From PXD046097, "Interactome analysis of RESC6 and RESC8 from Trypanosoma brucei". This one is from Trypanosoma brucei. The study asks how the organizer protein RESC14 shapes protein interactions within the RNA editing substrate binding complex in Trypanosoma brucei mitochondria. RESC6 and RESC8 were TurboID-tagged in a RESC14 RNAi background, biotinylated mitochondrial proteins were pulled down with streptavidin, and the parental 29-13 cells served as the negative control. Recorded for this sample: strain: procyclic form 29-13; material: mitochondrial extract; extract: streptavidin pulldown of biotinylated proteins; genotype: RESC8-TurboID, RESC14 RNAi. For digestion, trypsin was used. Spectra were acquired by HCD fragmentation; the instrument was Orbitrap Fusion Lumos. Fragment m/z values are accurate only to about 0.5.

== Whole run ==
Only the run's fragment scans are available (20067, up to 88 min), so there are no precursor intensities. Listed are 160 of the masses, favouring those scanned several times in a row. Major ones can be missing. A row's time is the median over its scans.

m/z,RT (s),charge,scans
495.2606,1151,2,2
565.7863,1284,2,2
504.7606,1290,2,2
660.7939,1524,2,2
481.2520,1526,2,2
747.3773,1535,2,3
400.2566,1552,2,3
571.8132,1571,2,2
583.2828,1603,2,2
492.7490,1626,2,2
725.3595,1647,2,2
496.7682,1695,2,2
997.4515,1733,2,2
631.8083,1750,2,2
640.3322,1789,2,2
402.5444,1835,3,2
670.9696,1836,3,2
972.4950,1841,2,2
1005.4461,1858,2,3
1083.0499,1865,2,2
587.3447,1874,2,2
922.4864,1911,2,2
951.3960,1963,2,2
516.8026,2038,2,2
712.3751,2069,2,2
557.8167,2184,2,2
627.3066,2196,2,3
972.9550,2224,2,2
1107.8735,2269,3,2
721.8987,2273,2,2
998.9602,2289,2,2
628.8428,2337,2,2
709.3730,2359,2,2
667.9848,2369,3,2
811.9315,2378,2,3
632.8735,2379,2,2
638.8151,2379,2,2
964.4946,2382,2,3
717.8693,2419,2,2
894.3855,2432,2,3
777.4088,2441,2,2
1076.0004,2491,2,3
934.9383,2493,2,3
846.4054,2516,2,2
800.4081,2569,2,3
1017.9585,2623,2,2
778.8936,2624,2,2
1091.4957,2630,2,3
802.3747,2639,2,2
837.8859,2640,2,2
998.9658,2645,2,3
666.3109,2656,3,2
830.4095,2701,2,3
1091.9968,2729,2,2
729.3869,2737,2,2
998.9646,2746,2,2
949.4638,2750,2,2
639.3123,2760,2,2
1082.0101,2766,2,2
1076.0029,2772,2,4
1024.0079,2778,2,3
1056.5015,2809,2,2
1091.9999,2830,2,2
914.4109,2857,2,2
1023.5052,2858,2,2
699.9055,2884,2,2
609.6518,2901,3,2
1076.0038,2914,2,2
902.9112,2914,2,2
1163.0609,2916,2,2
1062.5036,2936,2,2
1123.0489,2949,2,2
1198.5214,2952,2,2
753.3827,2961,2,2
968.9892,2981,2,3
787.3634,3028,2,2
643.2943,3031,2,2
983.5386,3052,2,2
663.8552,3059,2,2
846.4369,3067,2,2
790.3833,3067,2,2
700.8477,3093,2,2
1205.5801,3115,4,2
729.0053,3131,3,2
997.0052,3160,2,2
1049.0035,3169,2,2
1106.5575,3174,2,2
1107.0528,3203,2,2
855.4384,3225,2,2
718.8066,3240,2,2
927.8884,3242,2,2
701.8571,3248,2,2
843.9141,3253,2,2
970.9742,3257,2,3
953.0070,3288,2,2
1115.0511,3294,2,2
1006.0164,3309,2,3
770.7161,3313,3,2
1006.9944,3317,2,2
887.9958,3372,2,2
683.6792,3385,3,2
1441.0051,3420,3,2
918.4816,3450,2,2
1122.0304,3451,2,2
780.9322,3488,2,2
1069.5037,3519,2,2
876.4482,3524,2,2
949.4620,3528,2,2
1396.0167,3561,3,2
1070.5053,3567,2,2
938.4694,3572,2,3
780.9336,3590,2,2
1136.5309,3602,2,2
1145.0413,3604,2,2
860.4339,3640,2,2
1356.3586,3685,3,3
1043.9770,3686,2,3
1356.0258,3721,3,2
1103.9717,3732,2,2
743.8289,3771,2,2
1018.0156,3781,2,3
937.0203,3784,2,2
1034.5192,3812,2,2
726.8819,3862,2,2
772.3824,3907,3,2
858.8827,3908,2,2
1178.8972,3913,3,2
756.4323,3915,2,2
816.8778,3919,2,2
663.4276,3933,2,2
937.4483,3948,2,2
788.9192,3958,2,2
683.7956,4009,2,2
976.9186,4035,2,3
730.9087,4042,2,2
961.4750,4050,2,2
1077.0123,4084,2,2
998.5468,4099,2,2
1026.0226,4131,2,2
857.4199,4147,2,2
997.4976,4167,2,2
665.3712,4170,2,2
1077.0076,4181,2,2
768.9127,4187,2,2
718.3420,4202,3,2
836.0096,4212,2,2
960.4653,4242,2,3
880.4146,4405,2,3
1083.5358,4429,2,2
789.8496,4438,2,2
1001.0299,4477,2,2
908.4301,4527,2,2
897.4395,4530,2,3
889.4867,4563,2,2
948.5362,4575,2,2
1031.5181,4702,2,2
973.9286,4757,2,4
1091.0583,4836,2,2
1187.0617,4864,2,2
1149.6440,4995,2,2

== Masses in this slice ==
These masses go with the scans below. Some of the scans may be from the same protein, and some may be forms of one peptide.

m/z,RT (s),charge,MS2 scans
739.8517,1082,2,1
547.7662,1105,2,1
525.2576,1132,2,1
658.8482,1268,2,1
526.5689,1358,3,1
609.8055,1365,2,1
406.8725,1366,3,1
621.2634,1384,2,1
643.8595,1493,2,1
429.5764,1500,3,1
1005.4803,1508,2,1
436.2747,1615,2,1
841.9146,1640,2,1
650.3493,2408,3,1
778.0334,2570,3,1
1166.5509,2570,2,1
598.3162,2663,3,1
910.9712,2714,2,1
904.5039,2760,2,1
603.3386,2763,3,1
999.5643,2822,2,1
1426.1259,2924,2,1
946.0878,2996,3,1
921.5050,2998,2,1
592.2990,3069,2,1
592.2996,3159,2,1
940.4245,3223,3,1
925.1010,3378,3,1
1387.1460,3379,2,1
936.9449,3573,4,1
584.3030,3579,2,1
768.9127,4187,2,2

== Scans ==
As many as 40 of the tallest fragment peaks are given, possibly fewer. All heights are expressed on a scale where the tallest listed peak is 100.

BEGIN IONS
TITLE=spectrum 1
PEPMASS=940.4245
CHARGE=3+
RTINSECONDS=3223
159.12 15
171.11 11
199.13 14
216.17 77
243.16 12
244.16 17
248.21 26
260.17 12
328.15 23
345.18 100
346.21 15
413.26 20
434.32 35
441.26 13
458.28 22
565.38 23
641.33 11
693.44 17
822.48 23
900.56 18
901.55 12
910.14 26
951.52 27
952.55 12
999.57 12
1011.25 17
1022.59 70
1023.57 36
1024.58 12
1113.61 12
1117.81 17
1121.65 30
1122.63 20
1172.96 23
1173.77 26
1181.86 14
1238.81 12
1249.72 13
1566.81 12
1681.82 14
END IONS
Interpretation: TNEIQNVAMHDGEMQVAEEQMWTK
Confidence in the match: 99%
Alternative assignments: none found
Matched peaks:
159.12: imm W
199.13: b_2-NH3+
216.17: b_2+
248.21: y_2+
328.15: b_3-NH3+
345.18: b_3+
434.32: y_3+
441.26: b_4-NH3+
458.28: b_4+
565.38: y_4+
693.44: y_5+
822.48: y_6+
910.14: y_15++
951.52: y_7+
952.55: y_7+ isotope
999.57: b_18++
1011.25: y_17++
1022.59: y_8+
1023.57: y_8+ isotope
1117.81: y_19++
1121.65: y_9+
1122.63: y_9+ isotope
1181.86: y_20++
1249.72: y_10+
1566.81: y_13+
1681.82: y_14+

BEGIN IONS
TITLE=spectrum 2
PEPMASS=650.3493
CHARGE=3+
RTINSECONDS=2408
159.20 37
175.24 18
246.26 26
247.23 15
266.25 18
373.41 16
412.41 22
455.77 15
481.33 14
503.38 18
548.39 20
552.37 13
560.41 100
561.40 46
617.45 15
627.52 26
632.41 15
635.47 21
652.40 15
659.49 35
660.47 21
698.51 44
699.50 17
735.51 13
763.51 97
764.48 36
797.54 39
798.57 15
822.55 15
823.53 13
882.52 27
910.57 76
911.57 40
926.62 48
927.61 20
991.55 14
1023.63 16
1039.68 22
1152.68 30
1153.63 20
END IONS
Interpretation: RVEYSQFLEVASQHKK
Confidence in the match: 99%
Alternative assignments: none found
Matched peaks:
412.41: y_3+
455.77: b_7++
503.38: b_8-H2O++
548.39: b_4+
617.45: b_5-H2O+ or b_10-H2O++
627.52: y_5+
635.47: b_5+
698.51: y_6+
699.50: y_6+ isotope
735.51: a_6+
763.51: b_6+
764.48: b_6+ isotope
797.54: y_7+
798.57: y_7+ isotope
882.52: a_7+
910.57: b_7+
911.57: b_7+ isotope
926.62: y_8+
927.61: y_8+ isotope
1023.63: b_8+
1039.68: y_9+
1152.68: b_9+
1153.63: b_9+ isotope

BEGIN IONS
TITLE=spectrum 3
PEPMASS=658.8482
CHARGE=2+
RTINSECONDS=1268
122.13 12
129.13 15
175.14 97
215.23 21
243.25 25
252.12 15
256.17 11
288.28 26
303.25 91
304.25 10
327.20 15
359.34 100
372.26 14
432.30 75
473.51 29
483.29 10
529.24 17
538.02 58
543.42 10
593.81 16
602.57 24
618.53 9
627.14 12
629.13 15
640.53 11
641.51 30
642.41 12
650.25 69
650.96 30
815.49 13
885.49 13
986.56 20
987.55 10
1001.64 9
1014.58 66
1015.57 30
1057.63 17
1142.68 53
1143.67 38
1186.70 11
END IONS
Interpretation: IEEIDREEKR
Confidence in the match: 99%
Alternative assignments: none found
Matched peaks:
175.14: y_1+
215.23: a_2+
243.25: b_2+
303.25: y_2+
359.34: y_5++
372.26: b_3+
432.30: y_3+
473.51: y_7++
538.02: y_8++
543.42: y_4-H2O+
602.57: y_9++
650.25: precursor-H2O++
815.49: y_6-NH3+
885.49: b_7+
986.56: a_8+
1014.58: b_8+
1015.57: b_8+ isotope
1057.63: y_8-NH3+
1142.68: b_9+
1143.67: b_9+ isotope
1186.70: y_9-NH3+

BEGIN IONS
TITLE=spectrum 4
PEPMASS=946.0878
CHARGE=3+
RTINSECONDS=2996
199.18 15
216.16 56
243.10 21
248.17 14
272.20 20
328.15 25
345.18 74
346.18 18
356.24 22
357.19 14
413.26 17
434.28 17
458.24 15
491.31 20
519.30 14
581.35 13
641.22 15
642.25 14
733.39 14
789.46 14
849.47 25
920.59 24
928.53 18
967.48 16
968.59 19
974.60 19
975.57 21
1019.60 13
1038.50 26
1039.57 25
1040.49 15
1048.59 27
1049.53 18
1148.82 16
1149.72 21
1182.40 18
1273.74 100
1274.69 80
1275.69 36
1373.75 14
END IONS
Interpretation: TNEIQNVAMHDGEMQVAEEQM(+15.99)WTK as its M+1 isotope
Confidence in the match: 80%
Alternative assignments: something unlisted (confidence 20%)
Matched peaks:
199.18: b_2-NH3+
216.16: b_2+
248.17: y_2+
328.15: b_3-NH3+
345.18: b_3+
434.28: y_3+
458.24: b_4+
581.35: y_4+
849.47: y_14++
967.48: y_7+
974.60: y_16-H2O++
1038.50: y_8+

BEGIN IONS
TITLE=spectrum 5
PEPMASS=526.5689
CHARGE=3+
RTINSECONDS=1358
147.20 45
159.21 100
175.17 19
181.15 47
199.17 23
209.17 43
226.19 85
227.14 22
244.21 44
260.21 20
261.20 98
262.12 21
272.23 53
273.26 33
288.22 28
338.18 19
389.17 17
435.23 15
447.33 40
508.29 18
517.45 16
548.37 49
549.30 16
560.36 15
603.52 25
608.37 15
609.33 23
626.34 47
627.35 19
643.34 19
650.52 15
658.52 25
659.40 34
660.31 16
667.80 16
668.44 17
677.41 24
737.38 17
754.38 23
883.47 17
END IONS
Interpretation: ENEDRQEETWNK
Confidence in the match: 99%
Alternative assignments: none found
Matched peaks:
147.20: y_1+
159.21: imm W
226.19: b_2-H2O+
244.21: b_2+
261.20: y_2+
447.33: y_3+
548.37: y_4+
549.30: y_4+ isotope
603.52: y_9++
626.34: b_5-H2O+
650.52: b_10-H2O++
659.40: b_10++
667.80: y_10++
677.41: y_5+
754.38: b_6-H2O+
883.47: b_7-H2O+

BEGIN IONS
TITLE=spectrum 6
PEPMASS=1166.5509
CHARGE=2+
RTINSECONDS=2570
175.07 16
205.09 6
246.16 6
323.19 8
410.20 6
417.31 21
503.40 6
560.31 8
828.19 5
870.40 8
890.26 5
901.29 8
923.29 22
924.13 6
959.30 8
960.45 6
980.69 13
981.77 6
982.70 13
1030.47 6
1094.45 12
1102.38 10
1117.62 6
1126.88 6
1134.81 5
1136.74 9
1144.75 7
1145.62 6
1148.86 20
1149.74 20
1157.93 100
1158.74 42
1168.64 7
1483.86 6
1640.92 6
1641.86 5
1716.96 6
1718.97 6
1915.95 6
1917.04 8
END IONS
Interpretation: ENEDRQEETWNKIQDLER
Confidence in the match: 90%
Alternative assignments: none found
Matched peaks:
175.07: y_1+
417.31: y_3+
901.29: b_7+
923.29: y_14++
980.69: y_15++
1030.47: b_8+
1102.38: y_17++
1157.93: precursor-H2O++
1915.95: b_15+
1917.04: b_15+ isotope

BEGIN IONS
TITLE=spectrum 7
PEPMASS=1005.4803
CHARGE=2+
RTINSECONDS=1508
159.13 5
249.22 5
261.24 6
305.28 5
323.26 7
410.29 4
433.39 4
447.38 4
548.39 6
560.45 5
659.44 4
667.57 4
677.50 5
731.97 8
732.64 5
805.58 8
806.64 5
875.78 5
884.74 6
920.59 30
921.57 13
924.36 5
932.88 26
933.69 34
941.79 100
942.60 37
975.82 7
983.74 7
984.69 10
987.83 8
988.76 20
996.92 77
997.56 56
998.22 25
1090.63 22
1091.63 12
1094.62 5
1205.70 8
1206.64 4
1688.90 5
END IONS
Against scan 5, this peptide measures about 432.26 Da heavier. Shared peaks include scan 5's y_2+, y_3+, y_4+ and y_5+.
Interpretation: YIRENEDRQEETWNK
Confidence in the match: 99%
Alternative assignments: none found
Matched peaks:
159.13: imm W
249.22: a_2+
261.24: y_2+
433.39: b_3+
447.38: y_3+
548.39: y_4+
667.57: b_10++
677.50: y_5+
731.97: b_11++
805.58: b_6+
806.64: b_6+ isotope
920.59: b_7+
921.57: b_7+ isotope
932.88: b_14++
996.92: precursor-H2O++
1090.63: y_8+
1091.63: y_8+ isotope
1205.70: y_9+
1206.64: y_9+ isotope

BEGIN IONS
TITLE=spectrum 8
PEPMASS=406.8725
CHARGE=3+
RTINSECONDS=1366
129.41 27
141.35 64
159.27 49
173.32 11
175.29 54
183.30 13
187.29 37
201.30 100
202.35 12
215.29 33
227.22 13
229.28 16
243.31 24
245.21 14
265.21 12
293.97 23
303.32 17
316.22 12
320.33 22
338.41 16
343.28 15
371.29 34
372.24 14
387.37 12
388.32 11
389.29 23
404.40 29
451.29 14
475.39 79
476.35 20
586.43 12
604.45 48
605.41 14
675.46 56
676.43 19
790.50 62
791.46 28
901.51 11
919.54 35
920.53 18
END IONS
Interpretation: ADLEDAEATKR
Confidence in the match: 99%
Alternative assignments: none found
Matched peaks:
159.27: a_2+
175.29: y_1+
187.29: b_2+
215.29: b_4++
293.97: y_5-H2O++
303.32: y_2+
338.41: y_6++
404.40: y_3+
451.29: y_8-H2O++
475.39: y_4+
476.35: y_4+ isotope
586.43: y_5-H2O+
604.45: y_5+
605.41: y_5+ isotope
675.46: y_6+
676.43: y_6+ isotope
790.50: y_7+
791.46: y_7+ isotope
901.51: y_8-H2O+
919.54: y_8+
920.53: y_8+ isotope

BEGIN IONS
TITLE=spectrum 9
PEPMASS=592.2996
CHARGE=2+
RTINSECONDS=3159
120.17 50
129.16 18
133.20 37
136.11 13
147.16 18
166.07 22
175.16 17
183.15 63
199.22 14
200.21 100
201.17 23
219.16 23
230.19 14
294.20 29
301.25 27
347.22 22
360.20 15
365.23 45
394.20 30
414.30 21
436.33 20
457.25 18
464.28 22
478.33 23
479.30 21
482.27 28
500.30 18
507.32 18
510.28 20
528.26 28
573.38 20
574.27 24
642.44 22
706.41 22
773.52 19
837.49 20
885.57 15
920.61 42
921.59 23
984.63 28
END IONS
Interpretation: AQFMDIIAM(+15.99)K
Confidence in the match: 99%
Alternative assignments: none found
Matched peaks:
120.17: imm F
129.16: y_1-H2O+
147.16: y_1+
183.15: b_2-NH3+
200.21: b_2+
294.20: y_2+
347.22: b_3+
365.23: y_3+
478.33: y_4+ or b_4+
573.38: y_5-H2O+
706.41: y_6+ or b_6+
837.49: y_7+
984.63: y_8+

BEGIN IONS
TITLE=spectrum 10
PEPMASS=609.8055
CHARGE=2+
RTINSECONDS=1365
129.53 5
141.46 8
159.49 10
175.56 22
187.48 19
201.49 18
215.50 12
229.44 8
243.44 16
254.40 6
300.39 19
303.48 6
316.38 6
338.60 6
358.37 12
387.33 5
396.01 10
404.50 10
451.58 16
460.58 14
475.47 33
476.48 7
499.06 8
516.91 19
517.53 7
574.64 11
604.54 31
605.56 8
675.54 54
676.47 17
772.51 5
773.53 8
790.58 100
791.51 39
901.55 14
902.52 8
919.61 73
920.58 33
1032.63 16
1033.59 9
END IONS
The same neutral mass as scan 8, at another charge and at about the same time. Recurring here: scan 8's y_2+, y_3+, y_4+, y_5+, y_6+, y_6++, y_7+ and y_8+.
Interpretation: ADLEDAEATKR
Confidence in the match: 99%
Alternative assignments: none found
Matched peaks:
300.39: b_3+
303.48: y_2+
338.60: y_6++
396.01: y_7++
404.50: y_3+
451.58: y_8-H2O++
460.58: y_8++
475.47: y_4+
476.48: y_4+ isotope
516.91: y_9++
574.64: y_10++
604.54: y_5+
605.56: y_5+ isotope
675.54: y_6+
676.47: y_6+ isotope
772.51: y_7-H2O+
773.53: y_7-NH3+
790.58: y_7+
791.51: y_7+ isotope
901.55: y_8-H2O+
902.52: y_8-H2O+ isotope
919.61: y_8+
920.58: y_8+ isotope
1032.63: y_9+
1033.59: y_9+ isotope

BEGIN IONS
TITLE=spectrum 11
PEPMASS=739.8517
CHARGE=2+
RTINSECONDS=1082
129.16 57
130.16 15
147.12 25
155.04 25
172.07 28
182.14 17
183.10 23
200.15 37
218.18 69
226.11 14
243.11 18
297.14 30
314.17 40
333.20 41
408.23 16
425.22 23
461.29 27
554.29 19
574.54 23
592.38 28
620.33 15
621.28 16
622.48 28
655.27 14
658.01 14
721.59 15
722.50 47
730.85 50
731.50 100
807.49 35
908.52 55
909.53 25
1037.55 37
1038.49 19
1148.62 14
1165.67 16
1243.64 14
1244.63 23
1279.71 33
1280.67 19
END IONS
Interpretation: QANQETSQMKDAK
Confidence in the match: 99%
Alternative assignments: none found
Matched peaks:
129.16: y_1-H2O+
147.12: y_1+
172.07: a_2+
182.14: b_2-H2O+
183.10: b_2-NH3+
200.15: b_2+
218.18: y_2+
297.14: b_3-NH3+
314.17: b_3+
333.20: y_3+
425.22: b_4-NH3+
461.29: y_4+
554.29: b_5-NH3+
592.38: y_5+
655.27: b_6-NH3+
730.85: precursor-H2O++
807.49: y_7+
908.52: y_8+
909.53: y_8+ isotope
1037.55: y_9+
1038.49: y_9+ isotope
1148.62: y_10-NH3+
1165.67: y_10+
1243.64: b_11-H2O+
1244.63: b_11-NH3+
1279.71: y_11+
1280.67: y_11+ isotope

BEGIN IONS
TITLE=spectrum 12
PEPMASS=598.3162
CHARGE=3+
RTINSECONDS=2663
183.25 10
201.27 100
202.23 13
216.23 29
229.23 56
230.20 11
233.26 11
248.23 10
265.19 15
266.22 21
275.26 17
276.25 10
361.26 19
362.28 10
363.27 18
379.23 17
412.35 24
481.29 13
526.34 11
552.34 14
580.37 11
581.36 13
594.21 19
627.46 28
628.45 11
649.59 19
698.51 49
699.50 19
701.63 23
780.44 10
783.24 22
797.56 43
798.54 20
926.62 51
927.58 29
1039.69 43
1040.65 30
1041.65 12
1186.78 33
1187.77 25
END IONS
Relative to scan 2, the neutral mass is about 156.10 Da lighter. Recurring here: that scan's y_3+, y_5+, y_6+, y_7+, y_8+ and y_9+.
Interpretation: VEYSQFLEVASQHKK
Confidence in the match: 99%
Alternative assignments: none found
Matched peaks:
201.27: a_2+
229.23: b_2+
275.26: y_2+
412.35: y_3+
594.21: y_10++
627.46: y_5+
628.45: y_5+ isotope
698.51: y_6+
699.50: y_6+ isotope
701.63: y_12++
783.24: y_13++
797.56: y_7+
798.54: y_7+ isotope
926.62: y_8+
927.58: y_8+ isotope
1039.69: y_9+
1040.65: y_9+ isotope
1186.78: y_10+
1187.77: y_10+ isotope

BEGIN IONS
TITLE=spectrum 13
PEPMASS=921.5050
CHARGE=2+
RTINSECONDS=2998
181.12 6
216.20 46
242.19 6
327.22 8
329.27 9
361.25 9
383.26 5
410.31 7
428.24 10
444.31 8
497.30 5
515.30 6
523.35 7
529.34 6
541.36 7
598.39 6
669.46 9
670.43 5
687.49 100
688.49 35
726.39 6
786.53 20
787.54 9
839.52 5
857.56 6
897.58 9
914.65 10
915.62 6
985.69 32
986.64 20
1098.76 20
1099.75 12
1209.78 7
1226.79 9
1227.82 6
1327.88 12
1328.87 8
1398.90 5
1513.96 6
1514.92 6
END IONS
Interpretation: SQLDATQLAQVPTQTLK
Confidence in the match: 99%
Alternative assignments: none found
Matched peaks:
216.20: b_2+
242.19: y_2-H2O+
329.27: b_3+
361.25: y_3+
444.31: b_4+
497.30: b_5-H2O+
515.30: b_5+
598.39: b_6-H2O+
669.46: y_6-H2O+
687.49: y_6+
688.49: y_6+ isotope
726.39: b_7-H2O+
786.53: y_7+
787.54: y_7+ isotope
839.52: b_8-H2O+
857.56: b_8+
897.58: y_8-NH3+
914.65: y_8+
915.62: y_8+ isotope
985.69: y_9+
986.64: y_9+ isotope
1098.76: y_10+
1099.75: y_10+ isotope
1209.78: y_11-NH3+
1226.79: y_11+
1227.82: y_11+ isotope
1327.88: y_12+
1328.87: y_12+ isotope
1398.90: y_13+
1513.96: y_14+
1514.92: y_14+ isotope

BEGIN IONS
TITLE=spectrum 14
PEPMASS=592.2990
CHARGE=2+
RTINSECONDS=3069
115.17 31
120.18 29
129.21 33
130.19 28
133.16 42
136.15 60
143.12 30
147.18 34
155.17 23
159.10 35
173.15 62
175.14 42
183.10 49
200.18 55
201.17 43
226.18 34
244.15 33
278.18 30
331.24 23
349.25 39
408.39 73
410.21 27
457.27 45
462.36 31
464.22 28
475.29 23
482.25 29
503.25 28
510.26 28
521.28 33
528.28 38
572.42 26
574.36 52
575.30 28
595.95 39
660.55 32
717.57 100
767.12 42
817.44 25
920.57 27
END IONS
Interpretation: AQFM(+15.99)DIIAMK
Confidence in the match: 99%
Alternative assignments: none found
Matched peaks:
120.18: imm F
129.21: y_1-H2O+
147.18: y_1+
183.10: b_2-NH3+
200.18: b_2+
278.18: y_2+
331.24: y_3-H2O+
349.25: y_3+
462.36: y_4+
817.44: b_7-H2O+

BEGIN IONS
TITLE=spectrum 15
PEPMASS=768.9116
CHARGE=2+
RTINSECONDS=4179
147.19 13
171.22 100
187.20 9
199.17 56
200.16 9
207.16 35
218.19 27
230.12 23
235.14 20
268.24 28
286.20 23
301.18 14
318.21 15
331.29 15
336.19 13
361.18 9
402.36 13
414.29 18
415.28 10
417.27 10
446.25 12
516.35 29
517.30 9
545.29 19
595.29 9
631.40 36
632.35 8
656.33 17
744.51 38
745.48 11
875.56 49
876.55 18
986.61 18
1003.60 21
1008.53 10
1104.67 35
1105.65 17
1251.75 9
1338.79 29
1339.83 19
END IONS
Interpretation: VVSFTQMIDNAIAK
Confidence in the match: 99%
Alternative assignments: none found
Matched peaks:
147.19: y_1+
171.22: a_2+
199.17: b_2+
218.19: y_2+
268.24: b_3-H2O+
286.20: b_3+
331.29: y_3+
402.36: y_4+
516.35: y_5+ or b_5-H2O+
631.40: y_6+
632.35: y_6+ isotope
744.51: y_7+
745.48: y_7+ isotope
875.56: y_8+
876.55: y_8+ isotope
986.61: y_9-NH3+
1003.60: y_9+
1104.67: y_10+
1105.65: y_10+ isotope
1251.75: y_11+
1338.79: y_12+
1339.83: y_12+ isotope

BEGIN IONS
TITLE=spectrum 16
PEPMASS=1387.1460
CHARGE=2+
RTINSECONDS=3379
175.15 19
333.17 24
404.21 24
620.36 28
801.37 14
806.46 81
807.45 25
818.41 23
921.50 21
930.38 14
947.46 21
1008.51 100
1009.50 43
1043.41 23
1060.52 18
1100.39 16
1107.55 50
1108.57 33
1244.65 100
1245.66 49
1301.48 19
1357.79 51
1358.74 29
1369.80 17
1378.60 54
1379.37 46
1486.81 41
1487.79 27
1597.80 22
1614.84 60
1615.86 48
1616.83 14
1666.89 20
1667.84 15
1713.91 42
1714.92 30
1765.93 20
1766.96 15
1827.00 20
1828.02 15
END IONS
Interpretation: TAC(+57.02)LENEELVQELHVSDWSETQR
Confidence in the match: 99%
Alternative assignments: none found
Matched peaks:
175.15: y_1+
333.17: b_3+
404.21: y_3+
620.36: y_5+
801.37: b_7-NH3+
806.46: y_6+
807.45: y_6+ isotope
818.41: b_7+
921.50: y_7+
930.38: b_8-NH3+
947.46: b_8+
1008.51: y_8+
1009.50: y_8+ isotope
1043.41: b_9-NH3+ or y_17++
1060.52: b_9+
1100.39: y_18++
1107.55: y_9+
1108.57: y_9+ isotope
1244.65: y_10+
1245.66: y_10+ isotope
1301.48: y_21++
1357.79: y_11+
1358.74: y_11+ isotope
1378.60: precursor-H2O++
1486.81: y_12+
1487.79: y_12+ isotope
1597.80: y_13-NH3+
1614.84: y_13+
1615.86: y_13+ isotope
1666.89: b_14+
1667.84: b_14+ isotope
1713.91: y_14+
1714.92: y_14+ isotope
1765.93: b_15+
1766.96: b_15+ isotope
1827.00: y_15+
1828.02: y_15+ isotope

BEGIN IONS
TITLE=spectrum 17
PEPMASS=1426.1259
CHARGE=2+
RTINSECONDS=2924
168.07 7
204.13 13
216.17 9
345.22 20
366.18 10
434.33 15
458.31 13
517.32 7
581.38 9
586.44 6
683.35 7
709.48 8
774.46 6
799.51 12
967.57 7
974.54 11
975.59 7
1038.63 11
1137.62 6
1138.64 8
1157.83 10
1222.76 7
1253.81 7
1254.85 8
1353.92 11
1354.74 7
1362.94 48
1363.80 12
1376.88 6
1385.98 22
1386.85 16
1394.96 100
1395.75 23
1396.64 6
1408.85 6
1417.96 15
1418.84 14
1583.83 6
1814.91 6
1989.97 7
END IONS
Compared with scan 1, the neutral mass is about 31.99 Da heavier. The peaks in common include that scan's b_2+, b_3+, b_4+ and y_3+.
Interpretation: TNEIQNVAMHDGEM(+15.99)QVAEEQM(+15.99)WTK
Confidence in the match: 65%
Alternative assignments: TNEIQNVAM(+15.99)HDGEMQVAEEQM(+15.99)WTK (confidence 35%)
Matched peaks under the best match:
216.17: b_2+
345.22: b_3+
434.33: y_3+
458.31: b_4+
581.38: y_4+
586.44: b_5+
683.35: b_6-NH3+
709.48: y_5+
799.51: b_7+
967.57: y_7+
1038.63: y_8+
1137.62: y_9+
1138.64: b_10+
1253.81: b_11+
1417.96: precursor-NH3++

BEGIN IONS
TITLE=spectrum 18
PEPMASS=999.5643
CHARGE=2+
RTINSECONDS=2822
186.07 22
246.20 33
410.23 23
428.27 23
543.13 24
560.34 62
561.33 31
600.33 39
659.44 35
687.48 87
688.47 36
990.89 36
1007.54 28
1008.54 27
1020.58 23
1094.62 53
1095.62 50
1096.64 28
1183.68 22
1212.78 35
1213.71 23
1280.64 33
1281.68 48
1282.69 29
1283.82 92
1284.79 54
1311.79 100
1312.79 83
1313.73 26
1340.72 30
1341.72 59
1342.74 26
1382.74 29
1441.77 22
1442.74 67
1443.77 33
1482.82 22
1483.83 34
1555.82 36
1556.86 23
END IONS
Interpretation: RSQLDATQLAQVPTQTLK
Confidence in the match: 60%
Alternative assignments: something unlisted (confidence 40%)
Matched peaks:
543.13: b_10++
600.33: b_5+
687.48: y_6+
688.47: y_6+ isotope
990.89: precursor-H2O++
1212.78: b_11+
1213.71: b_11+ isotope
1311.79: b_12+
1312.79: b_12+ isotope

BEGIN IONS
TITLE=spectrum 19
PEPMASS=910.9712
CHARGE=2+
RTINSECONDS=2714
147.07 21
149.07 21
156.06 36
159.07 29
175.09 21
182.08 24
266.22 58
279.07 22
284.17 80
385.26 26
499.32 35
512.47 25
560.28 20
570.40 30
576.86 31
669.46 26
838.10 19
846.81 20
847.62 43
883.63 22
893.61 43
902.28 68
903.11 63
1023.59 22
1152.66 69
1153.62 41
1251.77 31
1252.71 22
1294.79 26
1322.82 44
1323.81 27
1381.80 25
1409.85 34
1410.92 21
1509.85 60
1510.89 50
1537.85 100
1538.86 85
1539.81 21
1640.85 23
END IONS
Compared with scan 2, this peptide measures about 128.10 Da lighter. Shared peaks include that scan's b_8+ and b_9+. Moved by the same mass: that scan's y_3+ to 284.17 (y_2+ here), y_5+ to 499.32 (y_4+ here), y_6+ to 570.40 (y_5+ here), y_7+ to 669.46 (y_6+ here).
Interpretation: RVEYSQFLEVASQHK
Confidence in the match: 99%
Alternative assignments: none found
Matched peaks:
147.07: y_1+
266.22: y_2-H2O+
284.17: y_2+
385.26: b_3+
499.32: y_4+
512.47: b_8++
570.40: y_5+
576.86: b_9++
669.46: y_6+
838.10: b_14++
902.28: precursor-H2O++
1023.59: b_8+
1152.66: b_9+
1153.62: b_9+ isotope
1251.77: b_10+
1252.71: b_10+ isotope
1294.79: a_11+
1322.82: b_11+
1323.81: b_11+ isotope
1381.80: a_12+
1409.85: b_12+
1410.92: b_12+ isotope
1537.85: b_13+
1538.86: b_13+ isotope

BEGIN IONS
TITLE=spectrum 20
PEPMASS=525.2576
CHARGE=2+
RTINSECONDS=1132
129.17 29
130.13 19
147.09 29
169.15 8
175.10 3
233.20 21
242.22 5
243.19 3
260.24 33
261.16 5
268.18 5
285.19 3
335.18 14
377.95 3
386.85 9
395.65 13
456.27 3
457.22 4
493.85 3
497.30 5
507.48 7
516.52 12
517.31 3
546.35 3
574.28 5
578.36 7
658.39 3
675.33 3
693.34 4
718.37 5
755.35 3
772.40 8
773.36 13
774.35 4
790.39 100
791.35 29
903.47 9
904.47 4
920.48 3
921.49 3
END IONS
Interpretation: QRC(+57.02)ETDLK
Confidence in the match: 99%
Alternative assignments: none found
Matched peaks:
129.17: y_1-H2O+
147.09: y_1+
242.22: y_2-H2O+
260.24: y_2+
268.18: b_2-NH3+
285.19: b_2+
386.85: b_6-H2O++
395.65: b_6++
516.52: precursor-H2O++
546.35: a_4+
574.28: b_4+
658.39: b_5-NH3+
675.33: b_5+
772.40: b_6-H2O+
773.36: b_6-NH3+
774.35: b_6-NH3+ isotope
790.39: b_6+
791.35: b_6+ isotope
903.47: b_7+
921.49: y_7+

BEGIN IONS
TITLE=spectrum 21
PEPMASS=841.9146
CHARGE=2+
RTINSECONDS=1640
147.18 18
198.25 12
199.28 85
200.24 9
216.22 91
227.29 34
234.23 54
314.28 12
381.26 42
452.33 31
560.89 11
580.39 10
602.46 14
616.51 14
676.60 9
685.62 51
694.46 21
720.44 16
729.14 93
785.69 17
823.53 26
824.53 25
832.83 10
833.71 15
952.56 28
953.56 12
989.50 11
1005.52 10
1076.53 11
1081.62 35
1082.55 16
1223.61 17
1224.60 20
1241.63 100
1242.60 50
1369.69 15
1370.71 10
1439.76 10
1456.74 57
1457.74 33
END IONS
Interpretation: LISKC(+57.02)EEENQAFSK
Confidence in the match: 99%
Alternative assignments: none found
Matched peaks:
147.18: y_1+
199.28: a_2+
216.22: y_2-H2O+
227.29: b_2+
234.23: y_2+
314.28: b_3+
381.26: y_3+
452.33: y_4+
580.39: y_5+
602.46: b_5+
616.51: b_10++
685.62: y_11++
694.46: y_6+
729.14: y_12++
785.69: y_13++
823.53: y_7+
832.83: precursor-H2O++
952.56: y_8+
953.56: y_8+ isotope
989.50: b_8+
1081.62: y_9+
1082.55: y_9+ isotope
1223.61: y_10-H2O+
1224.60: y_10-NH3+
1241.63: y_10+
1242.60: y_10+ isotope
1369.69: y_11+
1370.71: y_11+ isotope
1439.76: y_12-NH3+
1456.74: y_12+
1457.74: y_12+ isotope

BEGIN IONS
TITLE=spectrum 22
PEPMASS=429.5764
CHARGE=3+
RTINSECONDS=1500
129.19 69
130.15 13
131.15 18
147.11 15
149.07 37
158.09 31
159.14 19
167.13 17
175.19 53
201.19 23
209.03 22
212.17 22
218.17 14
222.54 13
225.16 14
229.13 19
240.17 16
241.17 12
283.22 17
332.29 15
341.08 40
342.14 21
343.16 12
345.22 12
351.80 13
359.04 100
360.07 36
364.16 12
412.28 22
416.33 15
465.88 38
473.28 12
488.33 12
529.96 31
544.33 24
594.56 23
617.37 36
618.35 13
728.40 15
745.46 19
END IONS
Interpretation: VEKVEEELRR
Confidence in the match: 99%
Alternative assignments: none found
Matched peaks:
175.19: y_1+
201.19: a_2+
229.13: b_2+
351.80: y_5++
416.33: y_6++
465.88: y_7++
529.96: y_8++
594.56: y_9++

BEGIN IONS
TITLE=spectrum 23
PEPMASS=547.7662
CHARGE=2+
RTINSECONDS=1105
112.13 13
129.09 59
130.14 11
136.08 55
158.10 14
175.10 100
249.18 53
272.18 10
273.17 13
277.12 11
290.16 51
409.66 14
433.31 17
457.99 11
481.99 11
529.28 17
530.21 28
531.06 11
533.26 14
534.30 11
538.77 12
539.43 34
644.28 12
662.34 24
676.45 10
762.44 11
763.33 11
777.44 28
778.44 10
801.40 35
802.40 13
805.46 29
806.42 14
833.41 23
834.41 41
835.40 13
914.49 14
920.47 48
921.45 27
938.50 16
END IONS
Against scan 7, the neutral mass is about 915.43 Da lighter. The peaks in common include that scan's b_3+, b_6+ and b_7+. Shifted by that mass: that scan's y_8+ to 175.10 (y_1+ here), y_9+ to 290.16 (y_2+ here).
Interpretation: YIRENEDR
Confidence in the match: 99%
Alternative assignments: none found
Matched peaks:
158.10: y_1-NH3+
175.10: y_1+
249.18: a_2+
272.18: y_2-H2O+
273.17: y_2-NH3+
277.12: b_2+
290.16: y_2+
409.66: y_6++
433.31: b_3+
533.26: y_4+
538.77: precursor-H2O++
644.28: y_5-H2O+
662.34: y_5+
676.45: b_5+
777.44: a_6+
801.40: y_6-NH3+
802.40: y_6-NH3+ isotope
805.46: b_6+
806.42: b_6+ isotope
914.49: y_7-NH3+
920.47: b_7+
921.45: b_7+ isotope

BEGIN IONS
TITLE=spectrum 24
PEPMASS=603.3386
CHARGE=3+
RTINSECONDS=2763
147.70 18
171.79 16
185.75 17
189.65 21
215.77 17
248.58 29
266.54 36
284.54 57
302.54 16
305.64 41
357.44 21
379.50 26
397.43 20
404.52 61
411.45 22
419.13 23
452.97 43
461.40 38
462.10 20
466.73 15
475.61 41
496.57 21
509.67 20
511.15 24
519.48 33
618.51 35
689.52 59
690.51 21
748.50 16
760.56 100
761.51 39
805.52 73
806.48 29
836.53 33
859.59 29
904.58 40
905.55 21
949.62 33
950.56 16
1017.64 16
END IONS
Interpretation: GAHLKAEELVAAVDVGTK
Confidence in the match: 99%
Alternative assignments: none found
Matched peaks:
266.54: b_3+
305.64: y_3+
379.50: b_4+
404.52: y_4+
419.13: b_8++
475.61: b_9++
519.48: y_5+
618.51: y_6+
689.52: y_7+
690.51: y_7+ isotope
760.56: y_8+
761.51: y_8+ isotope
836.53: b_8+
859.59: y_9+
949.62: b_9+
950.56: b_9+ isotope

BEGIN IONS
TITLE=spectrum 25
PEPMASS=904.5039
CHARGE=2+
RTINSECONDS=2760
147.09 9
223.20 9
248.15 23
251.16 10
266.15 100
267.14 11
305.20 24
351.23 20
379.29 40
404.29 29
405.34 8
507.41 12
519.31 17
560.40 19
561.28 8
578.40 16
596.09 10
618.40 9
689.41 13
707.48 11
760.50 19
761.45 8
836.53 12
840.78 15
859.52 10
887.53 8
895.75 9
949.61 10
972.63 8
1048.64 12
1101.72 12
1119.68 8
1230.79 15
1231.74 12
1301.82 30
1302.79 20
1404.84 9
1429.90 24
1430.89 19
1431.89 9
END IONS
Same neutral mass as scan 24, in a different charge state and at about the same time. Shared peaks include that scan's b_8+, b_9+, y_3+, y_4+, y_5+, y_6+, y_8+ and y_9+.
Interpretation: GAHLKAEELVAAVDVGTK
Confidence in the match: 99%
Alternative assignments: none found
Matched peaks:
147.09: y_1+
248.15: b_3-H2O+ or y_2+
266.15: b_3+
305.20: y_3+
351.23: a_4+
379.29: b_4+
404.29: y_4+
405.34: y_4+ isotope
507.41: b_5+
519.31: y_5+
560.40: b_6-H2O+
578.40: b_6+
596.09: b_12++
618.40: y_6+
689.41: y_7+ or b_7-H2O+
707.48: b_7+
760.50: y_8+
761.45: y_8+ isotope
836.53: b_8+
840.78: y_16++
859.52: y_9+
895.75: precursor-H2O++
949.61: b_9+
972.63: y_10+
1048.64: b_10+
1101.72: y_11+
1119.68: b_11+
1230.79: y_12+
1231.74: y_12+ isotope
1301.82: y_13+
1302.79: y_13+ isotope
1404.84: b_14+
1429.90: y_14+
1430.89: y_14+ isotope

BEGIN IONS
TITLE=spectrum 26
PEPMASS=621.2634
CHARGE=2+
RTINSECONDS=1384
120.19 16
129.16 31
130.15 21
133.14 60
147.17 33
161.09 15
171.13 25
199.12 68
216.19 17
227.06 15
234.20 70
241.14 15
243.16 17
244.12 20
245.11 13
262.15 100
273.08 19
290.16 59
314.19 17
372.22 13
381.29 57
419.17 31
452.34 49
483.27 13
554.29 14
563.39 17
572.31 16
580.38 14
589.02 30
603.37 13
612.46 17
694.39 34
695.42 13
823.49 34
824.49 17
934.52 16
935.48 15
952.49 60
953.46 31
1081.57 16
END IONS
Compared with scan 21, this peptide measures about 441.30 Da lighter. Shared peaks include that scan's y_2+, y_3+, y_4+, y_5+, y_6+, y_7+, y_8+ and y_9+.
Interpretation: C(+57.02)EEENQAFSK
Confidence in the match: 99%
Alternative assignments: none found
Matched peaks:
120.19: imm F
129.16: y_1-H2O+
133.14: a_1+
147.17: y_1+
216.19: y_2-H2O+
234.20: y_2+
262.15: a_2+
273.08: b_2-NH3+
290.16: b_2+
381.29: y_3+
419.17: b_3+
452.34: y_4+
563.39: y_5-NH3+
580.38: y_5+
612.46: precursor-H2O++
694.39: y_6+
695.42: y_6+ isotope
823.49: y_7+
824.49: y_7+ isotope
934.52: y_8-H2O+
952.49: y_8+
953.46: y_8+ isotope
1081.57: y_9+

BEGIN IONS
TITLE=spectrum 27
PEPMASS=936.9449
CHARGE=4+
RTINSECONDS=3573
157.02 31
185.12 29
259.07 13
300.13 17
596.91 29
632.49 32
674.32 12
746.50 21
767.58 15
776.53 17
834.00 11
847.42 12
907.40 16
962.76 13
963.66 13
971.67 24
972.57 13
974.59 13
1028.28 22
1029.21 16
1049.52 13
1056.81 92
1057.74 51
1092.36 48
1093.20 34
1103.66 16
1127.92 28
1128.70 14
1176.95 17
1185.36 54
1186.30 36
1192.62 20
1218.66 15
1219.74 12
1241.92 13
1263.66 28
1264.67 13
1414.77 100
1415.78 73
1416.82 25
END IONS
Interpretation: ALEEFKESEEALDAAGIEFNHPVDENNEEVLTR
Confidence in the match: 99%
Alternative assignments: none found
Matched peaks:
185.12: b_2+
596.91: b_10++
632.49: b_11++
746.50: y_6+
776.53: y_13++
847.42: b_7+
962.76: y_16-H2O++ or b_26+++
971.67: y_16++
974.59: y_8+
1028.28: y_17++
1056.81: y_18++
1092.36: y_19++
1103.66: y_9+
1127.92: y_20++
1185.36: y_21++
1192.62: b_10+
1218.66: y_10+
1219.74: y_10+ isotope
1241.92: y_22++
1263.66: b_11+
1264.67: b_11+ isotope
1414.77: y_12+
1415.78: y_12+ isotope

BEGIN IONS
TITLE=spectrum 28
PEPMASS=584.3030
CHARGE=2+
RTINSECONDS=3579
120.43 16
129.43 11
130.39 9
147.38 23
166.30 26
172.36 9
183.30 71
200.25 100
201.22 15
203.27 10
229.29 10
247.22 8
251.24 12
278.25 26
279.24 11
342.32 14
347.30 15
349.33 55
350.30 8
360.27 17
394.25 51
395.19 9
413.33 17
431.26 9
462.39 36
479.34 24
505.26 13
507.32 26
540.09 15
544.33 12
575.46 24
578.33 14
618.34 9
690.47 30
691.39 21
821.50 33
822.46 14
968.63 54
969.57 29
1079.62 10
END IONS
Compared with scan 14, this peptide measures about 15.99 Da lighter. The peaks in common include scan 14's b_2+, y_2+, y_3+ and y_4+.
Interpretation: AQFMDIIAMK
Confidence in the match: 99%
Alternative assignments: none found
Matched peaks:
172.36: a_2+
183.30: b_2-NH3+
200.25: b_2+
278.25: y_2+
347.30: b_3+
349.33: y_3+
350.30: y_3+ isotope
462.39: y_4+
575.46: y_5+
690.47: y_6+
821.50: y_7+
822.46: y_7+ isotope
968.63: y_8+
969.57: y_8+ isotope
1079.62: y_9-NH3+

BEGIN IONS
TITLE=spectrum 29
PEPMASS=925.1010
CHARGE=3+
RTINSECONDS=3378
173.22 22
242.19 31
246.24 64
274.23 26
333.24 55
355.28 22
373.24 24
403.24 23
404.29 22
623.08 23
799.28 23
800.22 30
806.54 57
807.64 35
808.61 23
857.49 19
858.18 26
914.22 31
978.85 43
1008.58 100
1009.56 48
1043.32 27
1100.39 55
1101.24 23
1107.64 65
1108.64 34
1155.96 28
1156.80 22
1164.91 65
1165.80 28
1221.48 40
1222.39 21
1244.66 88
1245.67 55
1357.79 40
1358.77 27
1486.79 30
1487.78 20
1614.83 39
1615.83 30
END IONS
The same neutral mass as scan 16, at another charge and at about the same time. Recurring here: scan 16's y_6+, y_8+, y_9+, y_10+, y_11+, y_12+, y_13+ and y_18++.
Interpretation: TAC(+57.02)LENEELVQELHVSDWSETQR
Confidence in the match: 99%
Alternative assignments: none found
Matched peaks:
173.22: b_2+
333.24: b_3+
404.29: y_3+
623.08: y_10++
799.28: y_13-H2O++
806.54: y_6+
807.64: y_6+ isotope
857.49: y_14++
914.22: y_15++
978.85: y_16++
1008.58: y_8+
1009.56: y_8+ isotope
1043.32: y_17++
1100.39: y_18++
1107.64: y_9+
1108.64: y_9+ isotope
1155.96: y_19-H2O++ or y_19-NH3++
1164.91: y_19++
1221.48: y_20++
1244.66: y_10+
1245.67: y_10+ isotope
1357.79: y_11+
1358.77: y_11+ isotope
1486.79: y_12+
1487.78: y_12+ isotope
1614.83: y_13+
1615.83: y_13+ isotope

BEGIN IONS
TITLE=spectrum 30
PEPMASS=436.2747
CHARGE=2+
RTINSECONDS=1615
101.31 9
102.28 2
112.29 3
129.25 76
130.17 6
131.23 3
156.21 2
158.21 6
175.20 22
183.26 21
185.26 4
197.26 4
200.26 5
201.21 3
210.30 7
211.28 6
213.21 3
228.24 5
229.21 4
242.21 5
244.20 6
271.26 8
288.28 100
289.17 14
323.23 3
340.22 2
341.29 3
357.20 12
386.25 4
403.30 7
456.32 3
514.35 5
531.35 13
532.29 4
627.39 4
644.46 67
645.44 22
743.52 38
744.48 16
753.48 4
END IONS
Interpretation: KVLQDLR
Confidence in the match: 99%
Alternative assignments: none found
Matched peaks:
101.31: a_1+
158.21: y_1-NH3+
175.20: y_1+
200.26: a_2+
210.30: b_2-H2O+
228.24: b_2+
271.26: y_2-NH3+
288.28: y_2+
341.29: b_3+
386.25: y_3-NH3+
403.30: y_3+
514.35: y_4-NH3+
531.35: y_4+
532.29: y_4+ isotope
627.39: y_5-NH3+
644.46: y_5+
645.44: y_5+ isotope
743.52: y_6+
744.48: y_6+ isotope

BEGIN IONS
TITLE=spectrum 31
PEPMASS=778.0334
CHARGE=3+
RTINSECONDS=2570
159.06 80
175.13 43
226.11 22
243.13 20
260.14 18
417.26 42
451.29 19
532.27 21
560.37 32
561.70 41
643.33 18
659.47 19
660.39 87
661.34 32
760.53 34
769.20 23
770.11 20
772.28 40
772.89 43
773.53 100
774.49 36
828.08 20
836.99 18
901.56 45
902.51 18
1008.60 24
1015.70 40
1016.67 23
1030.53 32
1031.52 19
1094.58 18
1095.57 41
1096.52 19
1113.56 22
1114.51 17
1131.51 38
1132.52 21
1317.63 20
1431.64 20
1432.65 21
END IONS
The same neutral mass as scan 6, at another charge and at about the same time. Recurring here: scan 6's b_8+, y_1+ and y_3+.
Interpretation: ENEDRQEETWNKIQDLER
Confidence in the match: 99%
Alternative assignments: none found
Matched peaks:
159.06: imm W
175.13: y_1+
226.11: b_2-H2O+
417.26: y_3+
451.29: b_7++ or y_7++
532.27: y_4+
659.47: b_10++
660.39: y_5+
661.34: y_5+ isotope
773.53: y_6+
774.49: y_6+ isotope
828.08: b_13-H2O++
836.99: b_13++
901.56: y_7+
902.51: y_7+ isotope
1015.70: y_8+
1016.67: y_8+ isotope
1030.53: b_8+
1031.52: b_8+ isotope
1113.56: b_9-H2O+
1114.51: b_9-H2O+ isotope
1131.51: b_9+
1132.52: b_9+ isotope
1317.63: b_10+
1431.64: b_11+ or y_11+

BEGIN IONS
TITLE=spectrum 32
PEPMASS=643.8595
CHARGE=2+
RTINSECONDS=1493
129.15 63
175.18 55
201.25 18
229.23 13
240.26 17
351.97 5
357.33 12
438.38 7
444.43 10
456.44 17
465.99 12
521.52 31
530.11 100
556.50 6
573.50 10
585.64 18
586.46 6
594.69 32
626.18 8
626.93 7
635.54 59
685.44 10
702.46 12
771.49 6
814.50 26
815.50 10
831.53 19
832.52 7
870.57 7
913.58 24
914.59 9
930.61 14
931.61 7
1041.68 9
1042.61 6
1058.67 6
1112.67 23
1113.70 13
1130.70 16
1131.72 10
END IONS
Same neutral mass as scan 22, in a different charge state and at about the same time. Recurring here: that scan's b_2+, y_1+, y_5++, y_7++, y_8++ and y_9++.
Interpretation: VEKVEEELRR
Confidence in the match: 99%
Alternative assignments: none found
Matched peaks:
175.18: y_1+
201.25: a_2+
229.23: b_2+
351.97: y_5++
357.33: b_3+
438.38: b_4-H2O+
444.43: y_3+
456.44: b_4+
465.99: y_7++
530.11: y_8++
556.50: y_4-NH3+
573.50: y_4+
594.69: y_9++
685.44: y_5-NH3+
702.46: y_5+
814.50: y_6-NH3+
815.50: y_6-NH3+ isotope
831.53: y_6+
832.52: y_6+ isotope
913.58: y_7-NH3+
914.59: y_7-NH3+ isotope
930.61: y_7+
931.61: y_7+ isotope
1041.68: y_8-NH3+
1042.61: y_8-NH3+ isotope
1058.67: y_8+
1112.67: b_9+
1113.70: b_9+ isotope

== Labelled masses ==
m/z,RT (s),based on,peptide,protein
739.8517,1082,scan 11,QANQETSQMKDAK,PFRC
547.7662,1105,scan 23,YIRENEDR,PFRC
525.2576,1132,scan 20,QRC(+57.02)ETDLK,PFRC
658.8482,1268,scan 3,IEEIDREEKR,PFRC
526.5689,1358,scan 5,ENEDRQEETWNK,PFRC
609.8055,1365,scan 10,ADLEDAEATKR,PFRC
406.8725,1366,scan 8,ADLEDAEATKR,PFRC
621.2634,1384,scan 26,C(+57.02)EEENQAFSK,PFRC
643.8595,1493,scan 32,VEKVEEELRR,a variant or close relative of PFRC
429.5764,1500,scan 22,VEKVEEELRR,a variant or close relative of PFRC
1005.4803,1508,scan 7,YIRENEDRQEETWNK,PFRC
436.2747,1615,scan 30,KVLQDLR,PFRC
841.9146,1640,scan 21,LISKC(+57.02)EEENQAFSK,PFRC
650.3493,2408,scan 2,RVEYSQFLEVASQHKK,PFRC
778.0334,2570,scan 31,ENEDRQEETWNKIQDLER,PFRC
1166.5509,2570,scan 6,ENEDRQEETWNKIQDLER,PFRC
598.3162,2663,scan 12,VEYSQFLEVASQHKK,PFRC
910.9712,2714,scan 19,RVEYSQFLEVASQHK,PFRC
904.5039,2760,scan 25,GAHLKAEELVAAVDVGTK,PFRC
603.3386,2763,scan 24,GAHLKAEELVAAVDVGTK,PFRC
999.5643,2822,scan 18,RSQLDATQLAQVPTQTLK (uncertain),"PFRC, if the peptide is right"
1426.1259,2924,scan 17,TNEIQNVAMHDGEM(+15.99)QVAEEQM(+15.99)WTK (site uncertain),PFRC
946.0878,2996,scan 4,TNEIQNVAMHDGEMQVAEEQM(+15.99)WTK as its M+1 isotope (uncertain),"PFRC, if the peptide is right"
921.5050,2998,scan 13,SQLDATQLAQVPTQTLK,PFRC
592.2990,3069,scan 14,AQFM(+15.99)DIIAMK,PFRC
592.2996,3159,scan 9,AQFMDIIAM(+15.99)K,PFRC
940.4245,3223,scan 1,TNEIQNVAMHDGEMQVAEEQMWTK,PFRC
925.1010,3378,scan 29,TAC(+57.02)LENEELVQELHVSDWSETQR,PFRC
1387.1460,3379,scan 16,TAC(+57.02)LENEELVQELHVSDWSETQR,PFRC
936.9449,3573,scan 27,ALEEFKESEEALDAAGIEFNHPVDENNEEVLTR,a variant or close relative of PFRC
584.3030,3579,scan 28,AQFMDIIAMK,PFRC
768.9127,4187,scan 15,VVSFTQMIDNAIAK,PFRC

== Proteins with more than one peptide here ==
- Scans 1, 2, 3, 5, 6, 7, 8, 9, 10, 11, 12, 13, 14, 15, 16, 17, 19, 20, 21, 22, 23, 24, 25, 26, 27, 28, 29, 30, 31 and 32: 22 peptides of 73 kDa paraflagellar rod protein (PFRC, Q26789) or of its close relatives. Scans 4 and 18 may belong here too.